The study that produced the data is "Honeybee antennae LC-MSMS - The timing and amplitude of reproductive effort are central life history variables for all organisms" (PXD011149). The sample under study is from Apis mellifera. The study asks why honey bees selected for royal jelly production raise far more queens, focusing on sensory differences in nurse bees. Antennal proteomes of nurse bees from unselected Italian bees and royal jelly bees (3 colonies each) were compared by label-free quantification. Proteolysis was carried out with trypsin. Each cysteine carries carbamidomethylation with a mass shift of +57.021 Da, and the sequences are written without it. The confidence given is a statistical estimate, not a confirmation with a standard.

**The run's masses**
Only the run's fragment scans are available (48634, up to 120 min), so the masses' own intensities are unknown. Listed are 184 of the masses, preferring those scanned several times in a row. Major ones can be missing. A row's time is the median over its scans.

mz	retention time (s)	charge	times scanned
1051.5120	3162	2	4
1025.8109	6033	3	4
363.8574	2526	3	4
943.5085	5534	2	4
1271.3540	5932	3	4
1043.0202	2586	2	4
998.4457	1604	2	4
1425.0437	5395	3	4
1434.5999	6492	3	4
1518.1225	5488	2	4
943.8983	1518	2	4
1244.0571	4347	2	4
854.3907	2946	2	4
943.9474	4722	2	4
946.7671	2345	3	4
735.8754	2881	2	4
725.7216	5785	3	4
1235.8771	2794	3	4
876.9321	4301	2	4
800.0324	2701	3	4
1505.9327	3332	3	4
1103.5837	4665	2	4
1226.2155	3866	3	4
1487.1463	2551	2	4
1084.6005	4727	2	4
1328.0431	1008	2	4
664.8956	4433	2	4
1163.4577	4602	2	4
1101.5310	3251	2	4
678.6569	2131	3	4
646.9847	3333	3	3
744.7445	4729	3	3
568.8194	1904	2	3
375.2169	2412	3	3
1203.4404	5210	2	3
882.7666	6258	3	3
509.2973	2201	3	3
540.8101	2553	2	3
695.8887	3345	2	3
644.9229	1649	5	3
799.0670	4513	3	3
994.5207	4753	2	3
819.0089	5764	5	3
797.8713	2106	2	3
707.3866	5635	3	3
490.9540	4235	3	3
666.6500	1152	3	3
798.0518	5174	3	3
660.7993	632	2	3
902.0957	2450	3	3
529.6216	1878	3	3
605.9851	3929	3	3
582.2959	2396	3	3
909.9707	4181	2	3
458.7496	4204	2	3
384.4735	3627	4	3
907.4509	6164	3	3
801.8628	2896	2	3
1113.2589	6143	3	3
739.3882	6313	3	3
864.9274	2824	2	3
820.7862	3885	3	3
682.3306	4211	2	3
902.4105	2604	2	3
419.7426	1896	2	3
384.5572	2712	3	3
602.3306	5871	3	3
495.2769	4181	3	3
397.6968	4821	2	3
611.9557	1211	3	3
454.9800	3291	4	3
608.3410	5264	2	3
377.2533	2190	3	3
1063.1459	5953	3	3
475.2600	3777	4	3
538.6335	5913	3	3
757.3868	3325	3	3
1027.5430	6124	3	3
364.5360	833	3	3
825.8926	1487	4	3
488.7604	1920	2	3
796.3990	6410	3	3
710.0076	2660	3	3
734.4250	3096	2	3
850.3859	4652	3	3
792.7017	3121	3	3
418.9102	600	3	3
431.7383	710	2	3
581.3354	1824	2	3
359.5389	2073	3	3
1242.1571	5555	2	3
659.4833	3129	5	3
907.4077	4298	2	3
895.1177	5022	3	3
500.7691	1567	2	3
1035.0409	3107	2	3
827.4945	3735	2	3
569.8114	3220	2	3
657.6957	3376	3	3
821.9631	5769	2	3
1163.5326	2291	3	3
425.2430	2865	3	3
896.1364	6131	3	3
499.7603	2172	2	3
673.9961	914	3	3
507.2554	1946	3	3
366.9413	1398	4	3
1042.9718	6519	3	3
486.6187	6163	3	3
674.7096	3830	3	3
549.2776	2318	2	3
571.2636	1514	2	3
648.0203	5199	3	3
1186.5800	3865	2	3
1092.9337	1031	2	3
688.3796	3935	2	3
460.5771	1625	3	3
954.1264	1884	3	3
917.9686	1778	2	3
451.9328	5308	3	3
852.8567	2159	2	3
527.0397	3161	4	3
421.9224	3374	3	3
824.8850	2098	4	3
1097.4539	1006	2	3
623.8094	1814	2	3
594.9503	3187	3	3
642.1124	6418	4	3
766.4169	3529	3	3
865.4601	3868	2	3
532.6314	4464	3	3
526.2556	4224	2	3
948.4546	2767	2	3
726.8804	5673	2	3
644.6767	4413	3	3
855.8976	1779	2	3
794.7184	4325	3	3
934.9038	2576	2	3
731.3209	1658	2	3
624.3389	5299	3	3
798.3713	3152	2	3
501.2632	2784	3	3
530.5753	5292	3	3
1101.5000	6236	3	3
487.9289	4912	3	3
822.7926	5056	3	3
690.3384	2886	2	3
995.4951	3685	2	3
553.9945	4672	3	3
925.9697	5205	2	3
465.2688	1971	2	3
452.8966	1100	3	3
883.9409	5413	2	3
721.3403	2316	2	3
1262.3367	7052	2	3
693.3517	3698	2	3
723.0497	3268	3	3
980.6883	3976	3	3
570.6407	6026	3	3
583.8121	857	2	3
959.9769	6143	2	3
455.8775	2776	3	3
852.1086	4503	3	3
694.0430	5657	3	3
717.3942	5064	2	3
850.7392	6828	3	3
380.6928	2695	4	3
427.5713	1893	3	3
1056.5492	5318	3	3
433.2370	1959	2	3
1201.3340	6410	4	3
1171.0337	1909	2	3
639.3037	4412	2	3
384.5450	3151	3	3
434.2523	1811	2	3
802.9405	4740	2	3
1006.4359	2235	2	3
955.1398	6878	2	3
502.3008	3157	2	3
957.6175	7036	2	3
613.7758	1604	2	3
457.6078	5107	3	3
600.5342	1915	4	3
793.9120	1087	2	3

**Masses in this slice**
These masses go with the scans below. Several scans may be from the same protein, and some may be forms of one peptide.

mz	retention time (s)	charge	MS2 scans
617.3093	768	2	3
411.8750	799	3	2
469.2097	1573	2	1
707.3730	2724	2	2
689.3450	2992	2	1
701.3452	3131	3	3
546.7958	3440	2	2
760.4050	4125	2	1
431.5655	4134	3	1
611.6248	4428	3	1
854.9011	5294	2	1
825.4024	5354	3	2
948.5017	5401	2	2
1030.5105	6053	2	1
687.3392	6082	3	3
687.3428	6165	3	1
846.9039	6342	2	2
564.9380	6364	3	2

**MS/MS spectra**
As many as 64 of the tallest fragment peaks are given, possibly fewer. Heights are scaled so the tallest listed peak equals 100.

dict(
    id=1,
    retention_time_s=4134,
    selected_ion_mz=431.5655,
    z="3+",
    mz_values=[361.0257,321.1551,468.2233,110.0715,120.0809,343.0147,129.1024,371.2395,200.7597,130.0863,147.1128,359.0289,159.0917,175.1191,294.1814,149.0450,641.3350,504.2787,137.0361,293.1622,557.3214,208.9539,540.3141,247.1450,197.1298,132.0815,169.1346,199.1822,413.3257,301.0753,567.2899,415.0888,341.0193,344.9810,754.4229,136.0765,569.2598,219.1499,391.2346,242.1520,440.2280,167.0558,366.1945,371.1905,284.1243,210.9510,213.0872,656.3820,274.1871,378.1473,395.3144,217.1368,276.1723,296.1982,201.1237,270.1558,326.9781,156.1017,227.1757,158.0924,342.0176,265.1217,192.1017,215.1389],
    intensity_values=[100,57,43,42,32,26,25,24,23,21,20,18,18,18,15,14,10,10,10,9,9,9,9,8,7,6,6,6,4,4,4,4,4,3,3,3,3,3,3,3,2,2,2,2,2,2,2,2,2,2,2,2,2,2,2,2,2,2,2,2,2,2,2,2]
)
Interpreted peaks: 175.1191 = y1 +R, 274.1871 = y2 +V, 371.2395 = y3 +P, 557.3214 = y4 +W, 656.3820 = y5 +V, 265.1217 = b2 +YT, 158.0924 = y1-NH3, 378.1473 = b3-H2O, 136.0765 = imm. Y, 159.0917 = imm. W
Suggested sequence: YTMLQVWPVR
Confidence in the match: 90%
Other candidates: -

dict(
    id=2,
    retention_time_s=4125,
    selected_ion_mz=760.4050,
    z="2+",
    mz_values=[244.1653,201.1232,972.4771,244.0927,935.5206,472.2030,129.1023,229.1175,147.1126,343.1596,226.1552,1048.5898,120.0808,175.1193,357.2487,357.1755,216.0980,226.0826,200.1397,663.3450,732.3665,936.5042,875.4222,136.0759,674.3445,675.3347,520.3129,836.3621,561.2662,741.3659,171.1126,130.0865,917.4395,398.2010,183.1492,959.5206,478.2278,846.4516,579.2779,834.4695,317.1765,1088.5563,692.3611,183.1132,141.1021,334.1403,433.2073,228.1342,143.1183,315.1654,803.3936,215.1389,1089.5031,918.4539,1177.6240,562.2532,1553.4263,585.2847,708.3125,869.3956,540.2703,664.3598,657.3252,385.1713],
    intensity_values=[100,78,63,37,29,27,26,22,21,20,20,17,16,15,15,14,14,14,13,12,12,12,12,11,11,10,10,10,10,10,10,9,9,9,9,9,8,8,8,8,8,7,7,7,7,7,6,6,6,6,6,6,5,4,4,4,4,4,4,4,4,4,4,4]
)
Interpreted peaks: 147.1126 = y1 +K, 244.1653 = y2 +P, 357.2487 = y3 +I, 520.3129 = y4 +Y, 834.4695 = y7 +NSI, 935.5206 = y8 +T, 1048.5898 = y9 +L, 229.1175 = b2 +DI, 343.1596 = b3 +N, 472.2030 = b4 +E, 585.2847 = b5 +L, 129.1023 = y1-H2O, 130.0865 = y1-NH3, 226.1552 = y2-H2O, 869.3956 = b8-H2O, 201.1232 = a2, 315.1654 = a3, 200.1397 = int(IN-CO), 215.1389 = int(LT), 216.0980 = int(TN), 226.0826 = int(NE-H2O), 228.1342 = int(IN), 244.0927 = int(NE), 357.1755 = int(INE), 478.2278 = int(NSIY), 136.0759 = imm. Y
Suggested sequence: DINELTNSIYIPK
Confidence in the match: 99%
Other candidates: -

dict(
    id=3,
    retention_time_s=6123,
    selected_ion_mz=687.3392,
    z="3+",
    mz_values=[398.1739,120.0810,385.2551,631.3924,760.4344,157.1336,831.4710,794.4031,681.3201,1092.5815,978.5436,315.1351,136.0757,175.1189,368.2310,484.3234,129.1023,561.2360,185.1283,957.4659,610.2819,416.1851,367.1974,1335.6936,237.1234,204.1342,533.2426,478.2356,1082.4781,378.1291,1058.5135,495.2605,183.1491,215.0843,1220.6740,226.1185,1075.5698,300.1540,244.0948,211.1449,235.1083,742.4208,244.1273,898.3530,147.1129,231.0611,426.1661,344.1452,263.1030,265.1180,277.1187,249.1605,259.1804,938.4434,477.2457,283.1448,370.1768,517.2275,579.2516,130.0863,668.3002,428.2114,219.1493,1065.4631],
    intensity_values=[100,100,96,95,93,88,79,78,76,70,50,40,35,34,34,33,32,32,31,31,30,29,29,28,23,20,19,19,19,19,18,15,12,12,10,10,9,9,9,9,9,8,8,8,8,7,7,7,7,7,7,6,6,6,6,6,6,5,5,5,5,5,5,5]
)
Interpreted peaks: 175.1189 = y1 +R, 385.2551 = y3 +PL, 484.3234 = y4 +V, 631.3924 = y5 +F, 760.4344 = y6 +E, 831.4710 = y7 +A, 978.5436 = y8 +F, 1092.5815 = y9 +N, 1220.6740 = y10 +K, 1335.6936 = y11 +D, 938.4434 = y15²⁺, 185.1283 = b2 +AL, 300.1540 = b3 +D, 1082.4781 = b9, 368.2310 = y3-NH3, 742.4208 = y6-H2O, 157.1336 = a2, 183.1491 = int(PL-CO), 211.1449 = int(PL), 231.0611 = int(DD), 235.1083 = int(DF-CO), 244.1273 = int(DK), 263.1030 = int(DF), 277.1187 = int(EF), 344.1452 = int(LDD), 378.1291 = int(DDF), 426.1661 = int(DFY), 120.0810 = imm. F, 136.0757 = imm. Y
Suggested sequence: ALDDFYDKNFAEFVPLR
Confidence in the match: 90%
Other candidates: -

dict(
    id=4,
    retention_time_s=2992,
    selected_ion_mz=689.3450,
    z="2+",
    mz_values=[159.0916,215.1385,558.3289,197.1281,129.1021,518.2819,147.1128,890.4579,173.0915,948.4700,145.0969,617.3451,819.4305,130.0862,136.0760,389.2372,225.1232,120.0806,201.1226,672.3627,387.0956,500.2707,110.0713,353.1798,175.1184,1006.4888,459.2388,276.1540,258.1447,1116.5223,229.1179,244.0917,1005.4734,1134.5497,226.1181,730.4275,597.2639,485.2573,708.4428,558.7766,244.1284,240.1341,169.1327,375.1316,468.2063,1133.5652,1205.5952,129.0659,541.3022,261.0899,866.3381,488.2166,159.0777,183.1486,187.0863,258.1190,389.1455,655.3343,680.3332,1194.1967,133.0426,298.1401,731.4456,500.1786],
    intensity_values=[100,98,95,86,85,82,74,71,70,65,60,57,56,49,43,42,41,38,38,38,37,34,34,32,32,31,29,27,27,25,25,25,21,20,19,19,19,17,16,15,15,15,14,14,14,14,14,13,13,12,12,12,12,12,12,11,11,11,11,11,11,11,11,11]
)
Interpreted peaks: 147.1128 = y1 +K, 558.3289 = y5, 672.3627 = y6 +N, 819.4305 = y7 +F, 948.4700 = y8 +E, 1134.5497 = y9 +W, 1205.5952 = y10 +A, 173.0915 = b2 +TA, 244.1284 = b3 +A, 129.1021 = y1-H2O, 130.0862 = y1-NH3, 541.3022 = y5-NH3, 655.3343 = y6-NH3, 558.7766 = y9-H2O²⁺, 226.1181 = b3-H2O, 145.0969 = a2, 680.3332 = precursor-H2O²⁺, 120.0806 = imm. F, 159.0916 = imm. W
Suggested sequence: TAAWEFNPSNIK
Confidence in the match: 99%
Other candidates: -

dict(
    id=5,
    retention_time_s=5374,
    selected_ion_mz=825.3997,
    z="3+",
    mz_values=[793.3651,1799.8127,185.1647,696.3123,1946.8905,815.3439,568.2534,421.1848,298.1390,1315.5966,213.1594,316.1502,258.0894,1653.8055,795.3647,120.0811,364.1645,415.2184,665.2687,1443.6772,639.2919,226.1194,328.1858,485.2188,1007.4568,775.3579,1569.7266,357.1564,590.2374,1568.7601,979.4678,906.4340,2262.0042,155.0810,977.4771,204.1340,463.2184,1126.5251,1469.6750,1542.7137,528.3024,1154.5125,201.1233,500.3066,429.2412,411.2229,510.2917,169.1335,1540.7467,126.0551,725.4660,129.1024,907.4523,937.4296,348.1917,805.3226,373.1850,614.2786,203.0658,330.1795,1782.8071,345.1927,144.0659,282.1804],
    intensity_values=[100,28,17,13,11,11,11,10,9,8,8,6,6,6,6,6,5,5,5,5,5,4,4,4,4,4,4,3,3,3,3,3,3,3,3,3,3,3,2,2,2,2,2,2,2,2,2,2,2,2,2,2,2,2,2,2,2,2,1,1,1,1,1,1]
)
Interpreted peaks: nothing assigned
Suggested sequence: not identified

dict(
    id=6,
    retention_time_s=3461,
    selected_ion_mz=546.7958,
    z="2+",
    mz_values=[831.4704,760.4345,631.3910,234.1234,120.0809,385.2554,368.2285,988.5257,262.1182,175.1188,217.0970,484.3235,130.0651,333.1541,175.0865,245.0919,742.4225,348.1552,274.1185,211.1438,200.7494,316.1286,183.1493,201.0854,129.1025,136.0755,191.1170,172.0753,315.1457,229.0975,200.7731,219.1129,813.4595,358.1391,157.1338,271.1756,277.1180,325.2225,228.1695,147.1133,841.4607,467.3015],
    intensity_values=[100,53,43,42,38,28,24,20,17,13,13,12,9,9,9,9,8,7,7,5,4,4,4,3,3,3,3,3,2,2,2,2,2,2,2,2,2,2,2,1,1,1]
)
Against scan 3, this peptide measures about 967.42 Da lighter. The peaks in common include scan 3's y1, y3, y4, y5, y6 and y7.
Interpreted peaks: 175.1188 = y1 +R, 385.2554 = y3 +PL, 484.3235 = y4 +V, 631.3910 = y5 +F, 760.4345 = y6 +E, 831.4704 = y7 +A, 262.1182 = b2 +NF, 333.1541 = b3 +A, 271.1756 = y2-NH3, 368.2285 = y3-NH3, 467.3015 = y4-NH3, 742.4225 = y6-H2O, 813.4595 = y7-H2O, 245.0919 = b2-NH3, 315.1457 = b3-H2O, 316.1286 = b3-NH3, 234.1234 = a2, 183.1493 = int(PL-CO), 191.1170 = int(FA-CO), 201.0854 = int(AE), 211.1438 = int(PL), 219.1129 = int(FA), 277.1180 = int(EF), 348.1552 = int(FAE), 120.0809 = imm. F
Suggested sequence: NFAEFVPLR
Confidence in the match: 99%
Other candidates: -

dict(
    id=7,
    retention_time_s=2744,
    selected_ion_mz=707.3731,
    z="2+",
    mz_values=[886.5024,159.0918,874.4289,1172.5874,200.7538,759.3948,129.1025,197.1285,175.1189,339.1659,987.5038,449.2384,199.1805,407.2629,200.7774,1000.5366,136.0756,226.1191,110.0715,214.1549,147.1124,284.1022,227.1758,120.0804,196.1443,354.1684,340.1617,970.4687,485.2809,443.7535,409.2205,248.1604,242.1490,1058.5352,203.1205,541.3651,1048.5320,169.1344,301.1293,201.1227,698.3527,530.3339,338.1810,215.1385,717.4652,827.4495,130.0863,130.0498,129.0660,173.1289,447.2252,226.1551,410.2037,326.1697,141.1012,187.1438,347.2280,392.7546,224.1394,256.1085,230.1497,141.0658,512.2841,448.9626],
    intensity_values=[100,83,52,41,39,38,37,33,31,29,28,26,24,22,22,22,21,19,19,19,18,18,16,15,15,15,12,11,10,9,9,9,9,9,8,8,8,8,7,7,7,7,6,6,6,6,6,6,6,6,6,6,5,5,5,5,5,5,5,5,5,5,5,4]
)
Interpreted peaks: 175.1189 = y1 +R, 530.3339 = y4 +ELL, 759.3948 = y6 +ND, 874.4289 = y7 +D, 987.5038 = y8 +L, 1058.5352 = y9 +A, 1172.5874 = y10 +N, 242.1490 = b2 +QL, 970.4687 = y8-NH3, 224.1394 = b2-H2O, 338.1810 = b3-H2O, 339.1659 = b3-NH3, 409.2205 = b4-H2O, 410.2037 = b4-NH3, 214.1549 = a2, 698.3527 = precursor-H2O²⁺
Suggested sequence: QLNALDNDELLR
Confidence in the match: 99%
Other candidates: -

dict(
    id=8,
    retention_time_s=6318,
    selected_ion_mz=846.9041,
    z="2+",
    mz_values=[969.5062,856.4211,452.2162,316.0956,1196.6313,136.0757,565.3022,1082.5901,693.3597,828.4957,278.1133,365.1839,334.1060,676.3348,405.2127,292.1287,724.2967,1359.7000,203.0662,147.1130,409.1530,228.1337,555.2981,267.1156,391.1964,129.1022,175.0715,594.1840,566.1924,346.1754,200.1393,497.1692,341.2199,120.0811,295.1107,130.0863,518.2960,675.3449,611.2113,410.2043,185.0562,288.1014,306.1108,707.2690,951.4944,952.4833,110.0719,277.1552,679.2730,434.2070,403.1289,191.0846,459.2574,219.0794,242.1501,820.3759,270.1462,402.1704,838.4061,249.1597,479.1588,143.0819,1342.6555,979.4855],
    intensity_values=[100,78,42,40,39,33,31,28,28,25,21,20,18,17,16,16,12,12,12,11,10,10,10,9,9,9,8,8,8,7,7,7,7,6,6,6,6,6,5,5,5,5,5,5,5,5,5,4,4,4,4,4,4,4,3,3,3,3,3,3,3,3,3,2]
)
Interpreted peaks: 147.1130 = y1 +K, 365.1839 = y3 +SM, 452.2162 = y4 +S, 565.3022 = y5 +L, 693.3597 = y6 +Q, 856.4211 = y7 +Y, 969.5062 = y8 +L, 1082.5901 = y9 +I, 1196.6313 = y10 +N, 1359.7000 = y11 +Y, 203.0662 = b2 +DS, 334.1060 = b3 +M, 497.1692 = b4 +Y, 611.2113 = b5 +N, 724.2967 = b6 +I, 129.1022 = y1-H2O, 130.0863 = y1-NH3, 434.2070 = y4-H2O, 675.3449 = y6-H2O, 676.3348 = y6-NH3, 838.4061 = y7-H2O, 951.4944 = y8-H2O, 952.4833 = y8-NH3, 185.0562 = b2-H2O, 316.0956 = b3-H2O, 479.1588 = b4-H2O, 594.1840 = b5-NH3, 707.2690 = b6-NH3, 175.0715 = a2, 306.1108 = a3, 191.0846 = int(SM-CO), 200.1393 = int(NI-CO), 219.0794 = int(SM), 228.1337 = int(NI), 242.1501 = int(QL), 249.1597 = int(LY-CO), 267.1156 = int(MY-CO), 277.1552 = int(LY), 278.1133 = int(YN), 292.1287 = int(YQ), 295.1107 = int(MY), 341.2199 = int(NIL), 391.1964 = int(YNI), 405.2127 = int(LYQ), 409.1530 = int(MYN), 518.2960 = int(ILYQ), 136.0757 = imm. Y
Suggested sequence: DSMYNILYQLSSMK
Confidence in the match: 99%
Other candidates: -

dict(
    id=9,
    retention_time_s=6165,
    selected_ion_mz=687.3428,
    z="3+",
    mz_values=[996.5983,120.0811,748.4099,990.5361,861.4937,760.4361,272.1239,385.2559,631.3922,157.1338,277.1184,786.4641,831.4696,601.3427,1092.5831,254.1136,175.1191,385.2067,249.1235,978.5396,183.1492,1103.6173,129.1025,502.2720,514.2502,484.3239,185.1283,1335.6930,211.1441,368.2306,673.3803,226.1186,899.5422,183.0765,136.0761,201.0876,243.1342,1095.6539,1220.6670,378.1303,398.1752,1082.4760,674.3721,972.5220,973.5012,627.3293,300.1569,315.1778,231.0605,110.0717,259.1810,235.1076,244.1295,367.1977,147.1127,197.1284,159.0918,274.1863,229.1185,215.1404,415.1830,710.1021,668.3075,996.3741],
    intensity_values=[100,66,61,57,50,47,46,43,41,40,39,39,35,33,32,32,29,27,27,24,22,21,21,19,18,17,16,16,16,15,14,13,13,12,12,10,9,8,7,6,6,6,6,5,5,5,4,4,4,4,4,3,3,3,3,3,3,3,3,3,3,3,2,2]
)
Same precursor as scan 3. Recurring here: scan 3's y4, y5, y6, y7, y8, y9, y10 and y11.
Interpreted peaks: 175.1191 = y1 +R, 385.2559 = y3 +PL, 484.3239 = y4 +V, 631.3922 = y5 +F, 760.4361 = y6 +E, 831.4696 = y7 +A, 978.5396 = y8 +F, 1092.5831 = y9 +N, 1220.6670 = y10 +K, 1335.6930 = y11 +D, 185.1283 = b2 +AL, 300.1569 = b3 +D, 415.1830 = b4 +D, 1082.4760 = b9, 368.2306 = y3-NH3, 157.1338 = a2, 378.1303 = int(DDF), 120.0811 = imm. F, 136.0761 = imm. Y
Suggested sequence: ALDDFYDKNFAEFVPLR
Confidence in the match: 99%
Other candidates: -
Likely interfering peptide: FEVPIIAQWIR, 2+, precursor 686.39. Ions: 277.1184 = b2, 673.3803 = y5, 786.4641 = y6, 899.5422 = y7, 996.5983 = y8

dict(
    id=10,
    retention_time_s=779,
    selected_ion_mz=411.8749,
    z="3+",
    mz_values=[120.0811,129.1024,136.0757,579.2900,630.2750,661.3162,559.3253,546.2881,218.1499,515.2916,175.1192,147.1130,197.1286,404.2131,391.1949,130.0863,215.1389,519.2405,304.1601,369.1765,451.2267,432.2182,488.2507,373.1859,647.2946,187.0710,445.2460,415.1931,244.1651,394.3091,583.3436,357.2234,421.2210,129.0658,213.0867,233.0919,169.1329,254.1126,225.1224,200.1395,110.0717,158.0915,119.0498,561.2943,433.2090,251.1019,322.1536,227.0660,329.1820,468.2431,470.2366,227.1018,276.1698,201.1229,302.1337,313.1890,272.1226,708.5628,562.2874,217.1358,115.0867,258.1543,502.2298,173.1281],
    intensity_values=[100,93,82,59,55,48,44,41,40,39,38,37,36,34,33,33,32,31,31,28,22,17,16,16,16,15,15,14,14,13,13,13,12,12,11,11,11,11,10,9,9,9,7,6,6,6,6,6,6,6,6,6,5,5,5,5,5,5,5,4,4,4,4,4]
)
Interpreted peaks: 147.1130 = y1 +K, 218.1499 = y2 +A, 404.2131 = y4 +GE, 519.2405 = y5 +D, 647.2946 = y6 +Q, 276.1698 = b2 +FK, 391.1949 = b3 +D, 488.2507 = b4 +P, 129.1024 = y1-H2O, 130.0863 = y1-NH3, 200.1395 = y2-H2O, 201.1229 = y2-NH3, 329.1820 = y3-H2O, 630.2750 = y6-NH3, 373.1859 = b3-H2O, 470.2366 = b4-H2O, 120.0811 = imm. F
Suggested sequence: FKDPVQDGEAK
Confidence in the match: 99%
Other candidates: -

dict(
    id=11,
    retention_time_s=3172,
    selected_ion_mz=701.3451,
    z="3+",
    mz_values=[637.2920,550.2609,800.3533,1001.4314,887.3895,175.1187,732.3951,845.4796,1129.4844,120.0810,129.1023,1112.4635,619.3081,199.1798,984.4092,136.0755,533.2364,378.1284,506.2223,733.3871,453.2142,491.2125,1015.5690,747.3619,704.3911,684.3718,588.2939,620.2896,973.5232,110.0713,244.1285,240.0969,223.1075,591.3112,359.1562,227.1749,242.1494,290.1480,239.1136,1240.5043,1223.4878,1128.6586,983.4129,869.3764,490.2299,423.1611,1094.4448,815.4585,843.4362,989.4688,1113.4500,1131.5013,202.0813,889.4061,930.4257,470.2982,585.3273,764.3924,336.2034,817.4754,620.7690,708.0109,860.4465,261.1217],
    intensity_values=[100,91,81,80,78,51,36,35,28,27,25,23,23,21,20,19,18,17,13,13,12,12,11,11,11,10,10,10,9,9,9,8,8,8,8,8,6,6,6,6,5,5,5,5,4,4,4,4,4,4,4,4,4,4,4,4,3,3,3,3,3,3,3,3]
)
Interpreted peaks: 175.1187 = y1 +R, 290.1480 = y2 +D, 453.2142 = y3 +Y, 550.2609 = y4 +P, 637.2920 = y5 +S, 800.3533 = y6 +Y, 887.3895 = y7 +S, 1001.4314 = y8 +N, 1129.4844 = y9 +Q, 227.1749 = b2 +LL, 470.2982 = b4 +KD, 585.3273 = b5 +D, 732.3951 = b6 +F, 845.4796 = b7 +L, 973.5232 = b8 +Q, 533.2364 = y4-NH3, 869.3764 = y7-H2O, 983.4129 = y8-H2O, 984.4092 = y8-NH3, 1112.4635 = y9-NH3, 1240.5043 = y10-NH3, 620.7690 = y10-NH3²⁺, 199.1798 = a2, 817.4754 = a7, 202.0813 = int(NS), 242.1494 = int(LQ), 244.1285 = int(KD), 261.1217 = int(PY), 359.1562 = int(KDD), 378.1284 = int(DDF), 491.2125 = int(DDFL), 506.2223 = int(KDDF), 120.0810 = imm. F, 136.0755 = imm. Y
Suggested sequence: LLKDDFLQQNSYSPYDR
Confidence in the match: 99%
Other candidates: -

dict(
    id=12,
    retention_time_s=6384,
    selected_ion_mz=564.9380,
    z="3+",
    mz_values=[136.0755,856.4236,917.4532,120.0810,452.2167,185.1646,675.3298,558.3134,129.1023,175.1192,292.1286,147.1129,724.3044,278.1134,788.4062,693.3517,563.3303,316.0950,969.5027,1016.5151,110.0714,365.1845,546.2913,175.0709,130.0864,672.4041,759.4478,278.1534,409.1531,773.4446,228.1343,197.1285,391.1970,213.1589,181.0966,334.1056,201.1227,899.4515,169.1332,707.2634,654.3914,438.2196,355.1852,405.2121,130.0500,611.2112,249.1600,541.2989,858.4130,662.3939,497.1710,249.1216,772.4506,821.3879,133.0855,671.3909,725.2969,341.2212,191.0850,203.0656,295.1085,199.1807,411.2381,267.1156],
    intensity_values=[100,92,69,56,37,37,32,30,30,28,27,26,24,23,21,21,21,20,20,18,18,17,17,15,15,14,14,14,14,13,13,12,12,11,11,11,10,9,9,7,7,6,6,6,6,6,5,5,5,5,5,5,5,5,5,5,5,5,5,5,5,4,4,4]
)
The same neutral mass as scan 8, at another charge. Recurring here: that scan's b5, b6, y1, y3, y4, y6, y7 and y8.
Interpreted peaks: 147.1129 = y1 +K, 278.1534 = y2 +M, 365.1845 = y3 +S, 452.2167 = y4 +S, 693.3517 = y6 +QL, 856.4236 = y7 +Y, 969.5027 = y8 +L, 203.0656 = b2 +DS, 334.1056 = b3 +M, 497.1710 = b4 +Y, 611.2112 = b5 +N, 724.3044 = b6 +I, 129.1023 = y1-H2O, 130.0864 = y1-NH3, 316.0950 = b3-H2O, 707.2634 = b6-NH3, 175.0709 = a2, 391.1970 = int(YNI), 405.2121 = int(LYQ), 409.1531 = int(MYN), 136.0755 = imm. Y
Suggested sequence: DSMYNILYQLSSMK
Confidence in the match: 99%
Other candidates: -

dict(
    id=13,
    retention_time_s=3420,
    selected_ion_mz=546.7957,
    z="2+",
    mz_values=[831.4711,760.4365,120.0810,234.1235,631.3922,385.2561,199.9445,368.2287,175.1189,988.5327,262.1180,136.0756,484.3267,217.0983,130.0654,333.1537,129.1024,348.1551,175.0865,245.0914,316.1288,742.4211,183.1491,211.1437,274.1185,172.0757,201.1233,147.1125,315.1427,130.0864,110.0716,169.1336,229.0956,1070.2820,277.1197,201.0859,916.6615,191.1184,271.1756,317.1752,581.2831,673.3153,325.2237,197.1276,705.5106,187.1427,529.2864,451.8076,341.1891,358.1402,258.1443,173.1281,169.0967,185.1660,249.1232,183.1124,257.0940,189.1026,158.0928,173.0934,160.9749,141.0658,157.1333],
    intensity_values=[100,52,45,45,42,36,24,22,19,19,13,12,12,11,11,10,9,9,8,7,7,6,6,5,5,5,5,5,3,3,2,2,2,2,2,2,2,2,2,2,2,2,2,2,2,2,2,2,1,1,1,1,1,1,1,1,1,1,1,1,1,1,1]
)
Same precursor as scan 6. The peaks in common include that scan's b2, b3, y1, y3, y4, y5, y6 and y7.
Interpreted peaks: 175.1189 = y1 +R, 385.2561 = y3 +PL, 484.3267 = y4 +V, 631.3922 = y5 +F, 760.4365 = y6 +E, 831.4711 = y7 +A, 262.1180 = b2 +NF, 333.1537 = b3 +A, 158.0928 = y1-NH3, 271.1756 = y2-NH3, 368.2287 = y3-NH3, 742.4211 = y6-H2O, 245.0914 = b2-NH3, 315.1427 = b3-H2O, 316.1288 = b3-NH3, 234.1235 = a2, 169.1336 = int(VP-CO), 173.0934 = int(AE-CO), 183.1491 = int(PL-CO), 197.1276 = int(VP), 201.0859 = int(AE), 211.1437 = int(PL), 249.1232 = int(EF-CO), 277.1197 = int(EF), 348.1551 = int(FAE), 120.0810 = imm. F
Suggested sequence: NFAEFVPLR
Confidence in the match: 99%
Other candidates: -

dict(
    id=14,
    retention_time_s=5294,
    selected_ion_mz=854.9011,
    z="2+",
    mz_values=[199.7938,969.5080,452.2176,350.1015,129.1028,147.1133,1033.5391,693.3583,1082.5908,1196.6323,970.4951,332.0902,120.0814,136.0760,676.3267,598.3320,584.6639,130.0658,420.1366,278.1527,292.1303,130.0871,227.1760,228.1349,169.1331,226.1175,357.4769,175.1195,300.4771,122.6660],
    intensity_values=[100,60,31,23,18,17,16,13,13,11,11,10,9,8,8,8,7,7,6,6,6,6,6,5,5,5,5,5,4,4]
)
Compared with scan 8, the neutral mass is about 15.99 Da heavier. Recurring here: scan 8's y1, y4, y6, y8, y9 and y10. Shifted by that mass: scan 8's b3 to 350.1015.
Interpreted peaks: 147.1133 = y1 +K, 278.1527 = y2 +M, 452.2176 = y4 +SS, 693.3583 = y6 +QL, 969.5080 = y8 +LY, 1082.5908 = y9 +I, 1196.6323 = y10 +N, 350.1015 = b3 +DSM[+15.9949], 129.1028 = y1-H2O, 130.0871 = y1-NH3, 676.3267 = y6-NH3, 332.0902 = b3-H2O, 227.1760 = int(IL), 228.1349 = int(NI), 292.1303 = int(YQ), 136.0760 = imm. Y
Suggested sequence: DSM[+15.9949]YNILYQLSSMK
Confidence in the match: 99%
Other candidates: -

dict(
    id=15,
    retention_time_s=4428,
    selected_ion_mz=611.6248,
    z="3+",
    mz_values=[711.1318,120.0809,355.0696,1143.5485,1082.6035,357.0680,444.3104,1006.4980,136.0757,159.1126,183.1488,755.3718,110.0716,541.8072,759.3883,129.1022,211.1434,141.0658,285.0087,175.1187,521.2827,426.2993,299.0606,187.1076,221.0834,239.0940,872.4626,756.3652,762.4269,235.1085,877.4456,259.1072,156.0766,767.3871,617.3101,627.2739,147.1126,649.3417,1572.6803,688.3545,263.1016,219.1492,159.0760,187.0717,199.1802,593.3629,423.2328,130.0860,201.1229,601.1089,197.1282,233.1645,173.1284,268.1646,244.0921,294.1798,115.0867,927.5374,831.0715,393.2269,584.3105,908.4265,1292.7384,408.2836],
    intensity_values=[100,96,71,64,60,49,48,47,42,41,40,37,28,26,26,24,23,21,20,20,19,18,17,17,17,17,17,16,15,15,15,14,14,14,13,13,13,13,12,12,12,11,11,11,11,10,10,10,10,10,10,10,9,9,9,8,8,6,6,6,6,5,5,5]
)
Interpreted peaks: 175.1187 = y1 +R, 393.2269 = y3 +AF, 521.2827 = y4 +Q, 649.3417 = y5 +Q, 762.4269 = y6 +I, 877.4456 = y7 +D, 1006.4980 = y8 +E, 1143.5485 = y9 +H, 187.0717 = b2 +AD, 159.0760 = a2, 110.0716 = imm. H, 120.0809 = imm. F
Suggested sequence: ADFDQLHEDIQQAFR
Confidence in the match: 99%
Other candidates: -
Likely interfering peptide: SVLTAAPLPLLAAGHGPLH, 3+, precursor 612.36. Ions: 156.0766 = y1, 187.1076 = b2, 423.2328 = y4, 688.3545 = y7, 759.3883 = y8, 1082.6035 = y11

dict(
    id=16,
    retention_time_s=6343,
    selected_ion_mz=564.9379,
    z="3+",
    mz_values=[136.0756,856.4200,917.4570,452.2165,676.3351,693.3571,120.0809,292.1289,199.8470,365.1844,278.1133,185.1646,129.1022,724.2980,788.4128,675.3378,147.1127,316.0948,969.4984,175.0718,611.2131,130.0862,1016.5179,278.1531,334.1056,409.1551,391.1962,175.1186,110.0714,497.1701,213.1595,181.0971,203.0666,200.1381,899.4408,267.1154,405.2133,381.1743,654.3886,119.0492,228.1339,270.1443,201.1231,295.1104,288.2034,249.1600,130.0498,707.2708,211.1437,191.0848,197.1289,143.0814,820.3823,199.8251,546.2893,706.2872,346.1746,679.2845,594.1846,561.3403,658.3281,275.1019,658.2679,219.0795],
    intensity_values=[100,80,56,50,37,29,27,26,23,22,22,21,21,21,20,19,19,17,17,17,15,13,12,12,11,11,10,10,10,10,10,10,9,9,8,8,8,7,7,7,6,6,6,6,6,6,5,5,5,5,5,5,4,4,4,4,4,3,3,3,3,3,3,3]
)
The same precursor as scan 12. Recurring here: that scan's b6, y1, y2, y3, y4, y6, y7 and y8.
Interpreted peaks: 147.1127 = y1 +K, 278.1531 = y2 +M, 365.1844 = y3 +S, 452.2165 = y4 +S, 693.3571 = y6 +QL, 856.4200 = y7 +Y, 969.4984 = y8 +L, 203.0666 = b2 +DS, 334.1056 = b3 +M, 497.1701 = b4 +Y, 611.2131 = b5 +N, 724.2980 = b6 +I, 129.1022 = y1-H2O, 130.0862 = y1-NH3, 676.3351 = y6-NH3, 316.0948 = b3-H2O, 594.1846 = b5-NH3, 706.2872 = b6-H2O, 707.2708 = b6-NH3, 175.0718 = a2, 191.0848 = int(SM-CO), 200.1381 = int(NI-CO), 201.1231 = int(LS), 219.0795 = int(SM), 228.1339 = int(NI), 267.1154 = int(MY-CO), 278.1133 = int(YN), 292.1289 = int(YQ), 295.1104 = int(MY), 391.1962 = int(YNI), 405.2133 = int(LYQ), 409.1551 = int(MYN), 136.0756 = imm. Y
Suggested sequence: DSMYNILYQLSSMK
Confidence in the match: 99%
Other candidates: -

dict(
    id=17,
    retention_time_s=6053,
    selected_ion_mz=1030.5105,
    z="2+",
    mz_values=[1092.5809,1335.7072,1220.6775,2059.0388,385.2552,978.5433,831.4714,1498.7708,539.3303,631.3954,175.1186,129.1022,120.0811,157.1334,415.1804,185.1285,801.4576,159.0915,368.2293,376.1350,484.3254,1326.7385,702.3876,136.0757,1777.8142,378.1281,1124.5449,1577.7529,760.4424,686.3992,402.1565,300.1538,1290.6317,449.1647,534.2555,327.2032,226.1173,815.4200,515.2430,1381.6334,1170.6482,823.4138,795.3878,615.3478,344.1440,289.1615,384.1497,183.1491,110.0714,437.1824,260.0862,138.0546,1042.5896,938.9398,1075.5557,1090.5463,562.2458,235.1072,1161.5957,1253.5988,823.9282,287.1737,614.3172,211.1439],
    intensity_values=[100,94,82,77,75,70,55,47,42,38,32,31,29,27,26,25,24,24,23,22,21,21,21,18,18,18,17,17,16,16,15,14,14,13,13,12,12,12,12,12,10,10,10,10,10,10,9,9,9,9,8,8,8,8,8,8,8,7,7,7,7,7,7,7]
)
The same neutral mass as scan 9, at another charge, but 2 min earlier. Recurring here: that scan's y4, y5, y6, y7, y8, y9, y10 and y11.
Interpreted peaks: 175.1186 = y1 +R, 385.2552 = y3 +PL, 484.3254 = y4 +V, 631.3954 = y5 +F, 760.4424 = y6 +E, 831.4714 = y7 +A, 978.5433 = y8 +F, 1092.5809 = y9 +N, 1220.6775 = y10 +K, 1335.7072 = y11 +D, 1498.7708 = y12 +Y, 823.4138 = y13²⁺ +F, 185.1285 = b2 +AL, 300.1538 = b3 +D, 415.1804 = b4 +D, 562.2458 = b5 +F, 368.2293 = y3-NH3, 1075.5557 = y9-NH3, 157.1334 = a2, 534.2555 = a5, 183.1491 = int(PL-CO), 211.1439 = int(PL), 344.1440 = int(LDD), 378.1281 = int(DDF), 120.0811 = imm. F, 136.0757 = imm. Y
Suggested sequence: ALDDFYDKNFAEFVPLR
Confidence in the match: 99%
Other candidates: -

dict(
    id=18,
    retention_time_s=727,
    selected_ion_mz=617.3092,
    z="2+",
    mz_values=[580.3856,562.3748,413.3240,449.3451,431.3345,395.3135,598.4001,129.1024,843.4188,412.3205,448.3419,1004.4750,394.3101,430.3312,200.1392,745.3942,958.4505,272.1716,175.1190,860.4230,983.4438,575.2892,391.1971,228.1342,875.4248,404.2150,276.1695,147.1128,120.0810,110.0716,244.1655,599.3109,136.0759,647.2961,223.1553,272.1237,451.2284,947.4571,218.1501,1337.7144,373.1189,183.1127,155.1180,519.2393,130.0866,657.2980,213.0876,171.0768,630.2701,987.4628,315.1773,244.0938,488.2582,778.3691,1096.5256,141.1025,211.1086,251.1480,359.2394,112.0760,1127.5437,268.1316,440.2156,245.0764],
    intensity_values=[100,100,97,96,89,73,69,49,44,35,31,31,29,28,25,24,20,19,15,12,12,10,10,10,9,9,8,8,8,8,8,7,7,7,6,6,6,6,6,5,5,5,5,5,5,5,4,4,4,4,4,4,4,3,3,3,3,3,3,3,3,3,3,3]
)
The same neutral mass as scan 10, in a different charge state. Shared peaks include scan 10's b2, b3, b4, y1, y2, y4, y5 and y6.
Interpreted peaks: 147.1128 = y1 +K, 218.1501 = y2 +A, 404.2150 = y4 +GE, 519.2393 = y5 +D, 647.2961 = y6 +Q, 843.4188 = y8 +PV, 958.4505 = y9 +D, 276.1695 = b2 +FK, 391.1971 = b3 +D, 488.2582 = b4 +P, 129.1024 = y1-H2O, 130.0866 = y1-NH3, 200.1392 = y2-H2O, 630.2701 = y6-NH3, 120.0810 = imm. F
Suggested sequence: FKDPVQDGEAK
Confidence in the match: 90%
Other candidates: -

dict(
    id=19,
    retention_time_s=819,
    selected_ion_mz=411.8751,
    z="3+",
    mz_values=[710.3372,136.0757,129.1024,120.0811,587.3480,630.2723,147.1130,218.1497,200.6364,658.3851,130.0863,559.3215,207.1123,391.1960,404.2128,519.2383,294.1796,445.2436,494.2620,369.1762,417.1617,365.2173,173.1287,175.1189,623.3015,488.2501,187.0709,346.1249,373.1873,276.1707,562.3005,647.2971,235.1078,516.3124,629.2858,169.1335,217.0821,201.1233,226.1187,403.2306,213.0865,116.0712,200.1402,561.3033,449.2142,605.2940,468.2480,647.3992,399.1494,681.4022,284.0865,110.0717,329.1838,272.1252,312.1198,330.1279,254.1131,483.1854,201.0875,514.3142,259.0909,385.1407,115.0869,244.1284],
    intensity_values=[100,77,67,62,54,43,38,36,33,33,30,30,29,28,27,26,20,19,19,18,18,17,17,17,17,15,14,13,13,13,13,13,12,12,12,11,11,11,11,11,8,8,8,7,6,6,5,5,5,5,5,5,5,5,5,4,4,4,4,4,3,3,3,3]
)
The same neutral mass as scan 18, at another charge, but 2 min later. Recurring here: scan 18's b2, b3, b4, y1, y2, y4, y5 and y6.
Interpreted peaks: 147.1130 = y1 +K, 218.1497 = y2 +A, 404.2128 = y4 +GE, 519.2383 = y5 +D, 647.2971 = y6 +Q, 276.1707 = b2 +FK, 391.1960 = b3 +D, 488.2501 = b4 +P, 129.1024 = y1-H2O, 130.0863 = y1-NH3, 200.1402 = y2-H2O, 201.1233 = y2-NH3, 329.1838 = y3-H2O, 629.2858 = y6-H2O, 630.2723 = y6-NH3, 373.1873 = b3-H2O, 120.0811 = imm. F
Suggested sequence: FKDPVQDGEAK
Confidence in the match: 99%
Other candidates: -

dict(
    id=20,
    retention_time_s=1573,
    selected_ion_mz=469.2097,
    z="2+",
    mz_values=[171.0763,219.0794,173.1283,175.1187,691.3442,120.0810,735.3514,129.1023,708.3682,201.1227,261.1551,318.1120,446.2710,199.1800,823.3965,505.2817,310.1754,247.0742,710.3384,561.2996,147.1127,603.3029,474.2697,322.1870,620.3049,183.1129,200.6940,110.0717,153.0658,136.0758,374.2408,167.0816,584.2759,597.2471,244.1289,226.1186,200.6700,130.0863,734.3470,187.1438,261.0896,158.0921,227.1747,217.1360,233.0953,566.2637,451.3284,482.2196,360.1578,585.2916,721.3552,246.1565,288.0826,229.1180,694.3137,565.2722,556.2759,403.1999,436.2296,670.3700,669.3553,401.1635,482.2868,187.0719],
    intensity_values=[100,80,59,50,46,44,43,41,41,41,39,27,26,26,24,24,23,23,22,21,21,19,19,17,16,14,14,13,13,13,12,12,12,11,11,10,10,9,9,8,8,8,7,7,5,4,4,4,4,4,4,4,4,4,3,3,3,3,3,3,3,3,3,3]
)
Interpreted peaks: 147.1127 = y1 +K, 261.1551 = y2 +N, 374.2408 = y3 +L, 505.2817 = y4 +M, 620.3049 = y5 +D, 691.3442 = y6 +A, 247.0742 = b2 +DM, 318.1120 = b3 +A, 129.1023 = y1-H2O, 130.0863 = y1-NH3, 244.1289 = y2-NH3, 219.0794 = a2, 360.1578 = int(DML)
Suggested sequence: DMADMLNK
Confidence in the match: 99%
Other candidates: -

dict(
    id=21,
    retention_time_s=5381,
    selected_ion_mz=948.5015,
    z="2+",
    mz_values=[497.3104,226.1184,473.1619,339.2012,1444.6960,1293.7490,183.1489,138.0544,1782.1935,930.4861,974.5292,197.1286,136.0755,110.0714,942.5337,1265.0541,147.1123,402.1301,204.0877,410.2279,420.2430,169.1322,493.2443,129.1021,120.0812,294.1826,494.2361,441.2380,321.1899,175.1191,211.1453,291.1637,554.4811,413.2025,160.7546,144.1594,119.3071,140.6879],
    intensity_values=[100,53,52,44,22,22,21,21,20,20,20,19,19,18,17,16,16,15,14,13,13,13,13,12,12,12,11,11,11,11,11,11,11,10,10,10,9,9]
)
Interpreted peaks: 147.1123 = y1 +K, 420.2430 = y4 +TAT, 1444.6960 = y13, 211.1453 = b2 +IP, 339.2012 = b3 +Q, 129.1021 = y1-H2O, 321.1899 = b3-H2O, 183.1489 = a2, 493.2443 = int(TMFL), 120.0812 = imm. F
Suggested sequence: IPQIFEANTMFLATATK
Confidence in the match: 90%
Other candidates: -

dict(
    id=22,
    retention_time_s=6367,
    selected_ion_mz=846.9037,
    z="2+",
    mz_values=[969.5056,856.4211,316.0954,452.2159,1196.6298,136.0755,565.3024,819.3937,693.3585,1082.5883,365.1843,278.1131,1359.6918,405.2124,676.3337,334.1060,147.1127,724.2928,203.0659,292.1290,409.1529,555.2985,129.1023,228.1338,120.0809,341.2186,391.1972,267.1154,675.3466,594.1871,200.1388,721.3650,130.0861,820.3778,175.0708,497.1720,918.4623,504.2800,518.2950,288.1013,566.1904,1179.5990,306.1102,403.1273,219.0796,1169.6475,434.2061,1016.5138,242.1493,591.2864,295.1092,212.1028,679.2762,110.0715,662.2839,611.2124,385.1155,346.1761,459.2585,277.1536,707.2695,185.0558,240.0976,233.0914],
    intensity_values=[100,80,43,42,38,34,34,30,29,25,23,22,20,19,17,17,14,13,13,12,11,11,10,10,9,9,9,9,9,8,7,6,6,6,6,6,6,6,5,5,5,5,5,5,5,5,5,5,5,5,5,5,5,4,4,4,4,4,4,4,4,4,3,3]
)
The same neutral mass as scan 12, in a different charge state and at about the same time. Shared peaks include scan 12's b5, b6, y1, y3, y4, y6, y7 and y8.
Interpreted peaks: 147.1127 = y1 +K, 365.1843 = y3 +SM, 452.2159 = y4 +S, 565.3024 = y5 +L, 693.3585 = y6 +Q, 856.4211 = y7 +Y, 969.5056 = y8 +L, 1082.5883 = y9 +I, 1196.6298 = y10 +N, 1359.6918 = y11 +Y, 203.0659 = b2 +DS, 334.1060 = b3 +M, 497.1720 = b4 +Y, 611.2124 = b5 +N, 724.2928 = b6 +I, 129.1023 = y1-H2O, 130.0861 = y1-NH3, 434.2061 = y4-H2O, 675.3466 = y6-H2O, 676.3337 = y6-NH3, 1179.5990 = y10-NH3, 185.0558 = b2-H2O, 316.0954 = b3-H2O, 594.1871 = b5-NH3, 707.2695 = b6-NH3, 175.0708 = a2, 306.1102 = a3, 200.1388 = int(NI-CO), 219.0796 = int(SM), 228.1338 = int(NI), 242.1493 = int(QL), 267.1154 = int(MY-CO), 277.1536 = int(LY), 278.1131 = int(YN), 292.1290 = int(YQ), 295.1092 = int(MY), 341.2186 = int(NIL), 391.1972 = int(YNI), 405.2124 = int(LYQ), 409.1529 = int(MYN), 504.2800 = int(YNIL), 518.2950 = int(ILYQ), 136.0755 = imm. Y
Suggested sequence: DSMYNILYQLSSMK
Confidence in the match: 99%
Other candidates: -

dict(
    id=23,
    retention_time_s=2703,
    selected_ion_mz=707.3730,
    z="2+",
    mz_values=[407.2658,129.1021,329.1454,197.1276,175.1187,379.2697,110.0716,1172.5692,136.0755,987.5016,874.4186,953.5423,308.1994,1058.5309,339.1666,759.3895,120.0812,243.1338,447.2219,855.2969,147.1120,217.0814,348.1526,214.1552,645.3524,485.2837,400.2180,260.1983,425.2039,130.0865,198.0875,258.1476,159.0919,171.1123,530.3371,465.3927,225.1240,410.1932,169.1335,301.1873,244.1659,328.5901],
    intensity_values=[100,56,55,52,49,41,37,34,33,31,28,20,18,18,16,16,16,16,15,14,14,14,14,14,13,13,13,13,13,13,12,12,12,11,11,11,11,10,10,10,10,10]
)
The same precursor as scan 7. Recurring here: that scan's y1, y4, y6, y7, y8, y9 and y10.
Interpreted peaks: 175.1187 = y1 +R, 530.3371 = y4 +ELL, 645.3524 = y5 +D, 759.3895 = y6 +N, 874.4186 = y7 +D, 987.5016 = y8 +L, 1058.5309 = y9 +A, 1172.5692 = y10 +N, 225.1240 = b2-NH3, 339.1666 = b3-NH3, 410.1932 = b4-NH3, 214.1552 = a2
Suggested sequence: QLNALDNDELLR
Confidence in the match: 99%
Other candidates: -

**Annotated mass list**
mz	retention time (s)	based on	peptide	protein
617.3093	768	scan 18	FKDPVQDGEAK	H(+)-transporting two-sector ATPase (A0A7M7II03)
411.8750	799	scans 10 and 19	FKDPVQDGEAK	H(+)-transporting two-sector ATPase (A0A7M7II03)
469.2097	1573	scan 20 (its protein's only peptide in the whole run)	DMADMLNK	Choline O-acetyltransferase (A0A7M7MH95) (rests on one peptide)
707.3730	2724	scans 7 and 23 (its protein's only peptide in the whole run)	QLNALDNDELLR	Glutamate-rich WD repeat-containing protein 1 (A0A7M7L4G6) (rests on one peptide)
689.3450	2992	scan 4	TAAWEFNPSNIK	H(+)-transporting two-sector ATPase (A0A7M7II03)
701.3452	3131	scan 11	LLKDDFLQQNSYSPYDR	H(+)-transporting two-sector ATPase (A0A7M7II03)
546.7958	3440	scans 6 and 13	NFAEFVPLR	H(+)-transporting two-sector ATPase (A0A7M7II03)
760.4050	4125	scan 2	DINELTNSIYIPK	H(+)-transporting two-sector ATPase (A0A7M7II03)
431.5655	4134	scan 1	YTMLQVWPVR	H(+)-transporting two-sector ATPase (A0A7M7II03)
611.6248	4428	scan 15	ADFDQLHEDIQQAFR	H(+)-transporting two-sector ATPase (A0A7M7II03)
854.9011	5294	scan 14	DSM[+15.9949]YNILYQLSSMK	H(+)-transporting two-sector ATPase (A0A7M7II03)
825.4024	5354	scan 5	unknown	-
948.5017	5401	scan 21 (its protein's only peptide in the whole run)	IPQIFEANTMFLATATK	pyridoxal 5'-phosphate synthase (A0A7M7TEY3) (rests on one peptide)
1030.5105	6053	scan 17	ALDDFYDKNFAEFVPLR	H(+)-transporting two-sector ATPase (A0A7M7II03)
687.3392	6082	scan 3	ALDDFYDKNFAEFVPLR	H(+)-transporting two-sector ATPase (A0A7M7II03)
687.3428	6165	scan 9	ALDDFYDKNFAEFVPLR	H(+)-transporting two-sector ATPase (A0A7M7II03)
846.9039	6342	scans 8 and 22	DSMYNILYQLSSMK	H(+)-transporting two-sector ATPase (A0A7M7II03)
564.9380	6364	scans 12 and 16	DSMYNILYQLSSMK	H(+)-transporting two-sector ATPase (A0A7M7II03)

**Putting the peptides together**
- Scans 1, 2, 3, 4, 6, 8, 9, 10, 11, 12, 13, 14, 15, 16, 17, 18, 19 and 22: 9 peptides of H(+)-transporting two-sector ATPase (551093, A0A7M7II03). These scans cover residues 108-120, 130-141, 202-211, 459-475, 513-529, 571-595 and 598-612 of its 616 residues.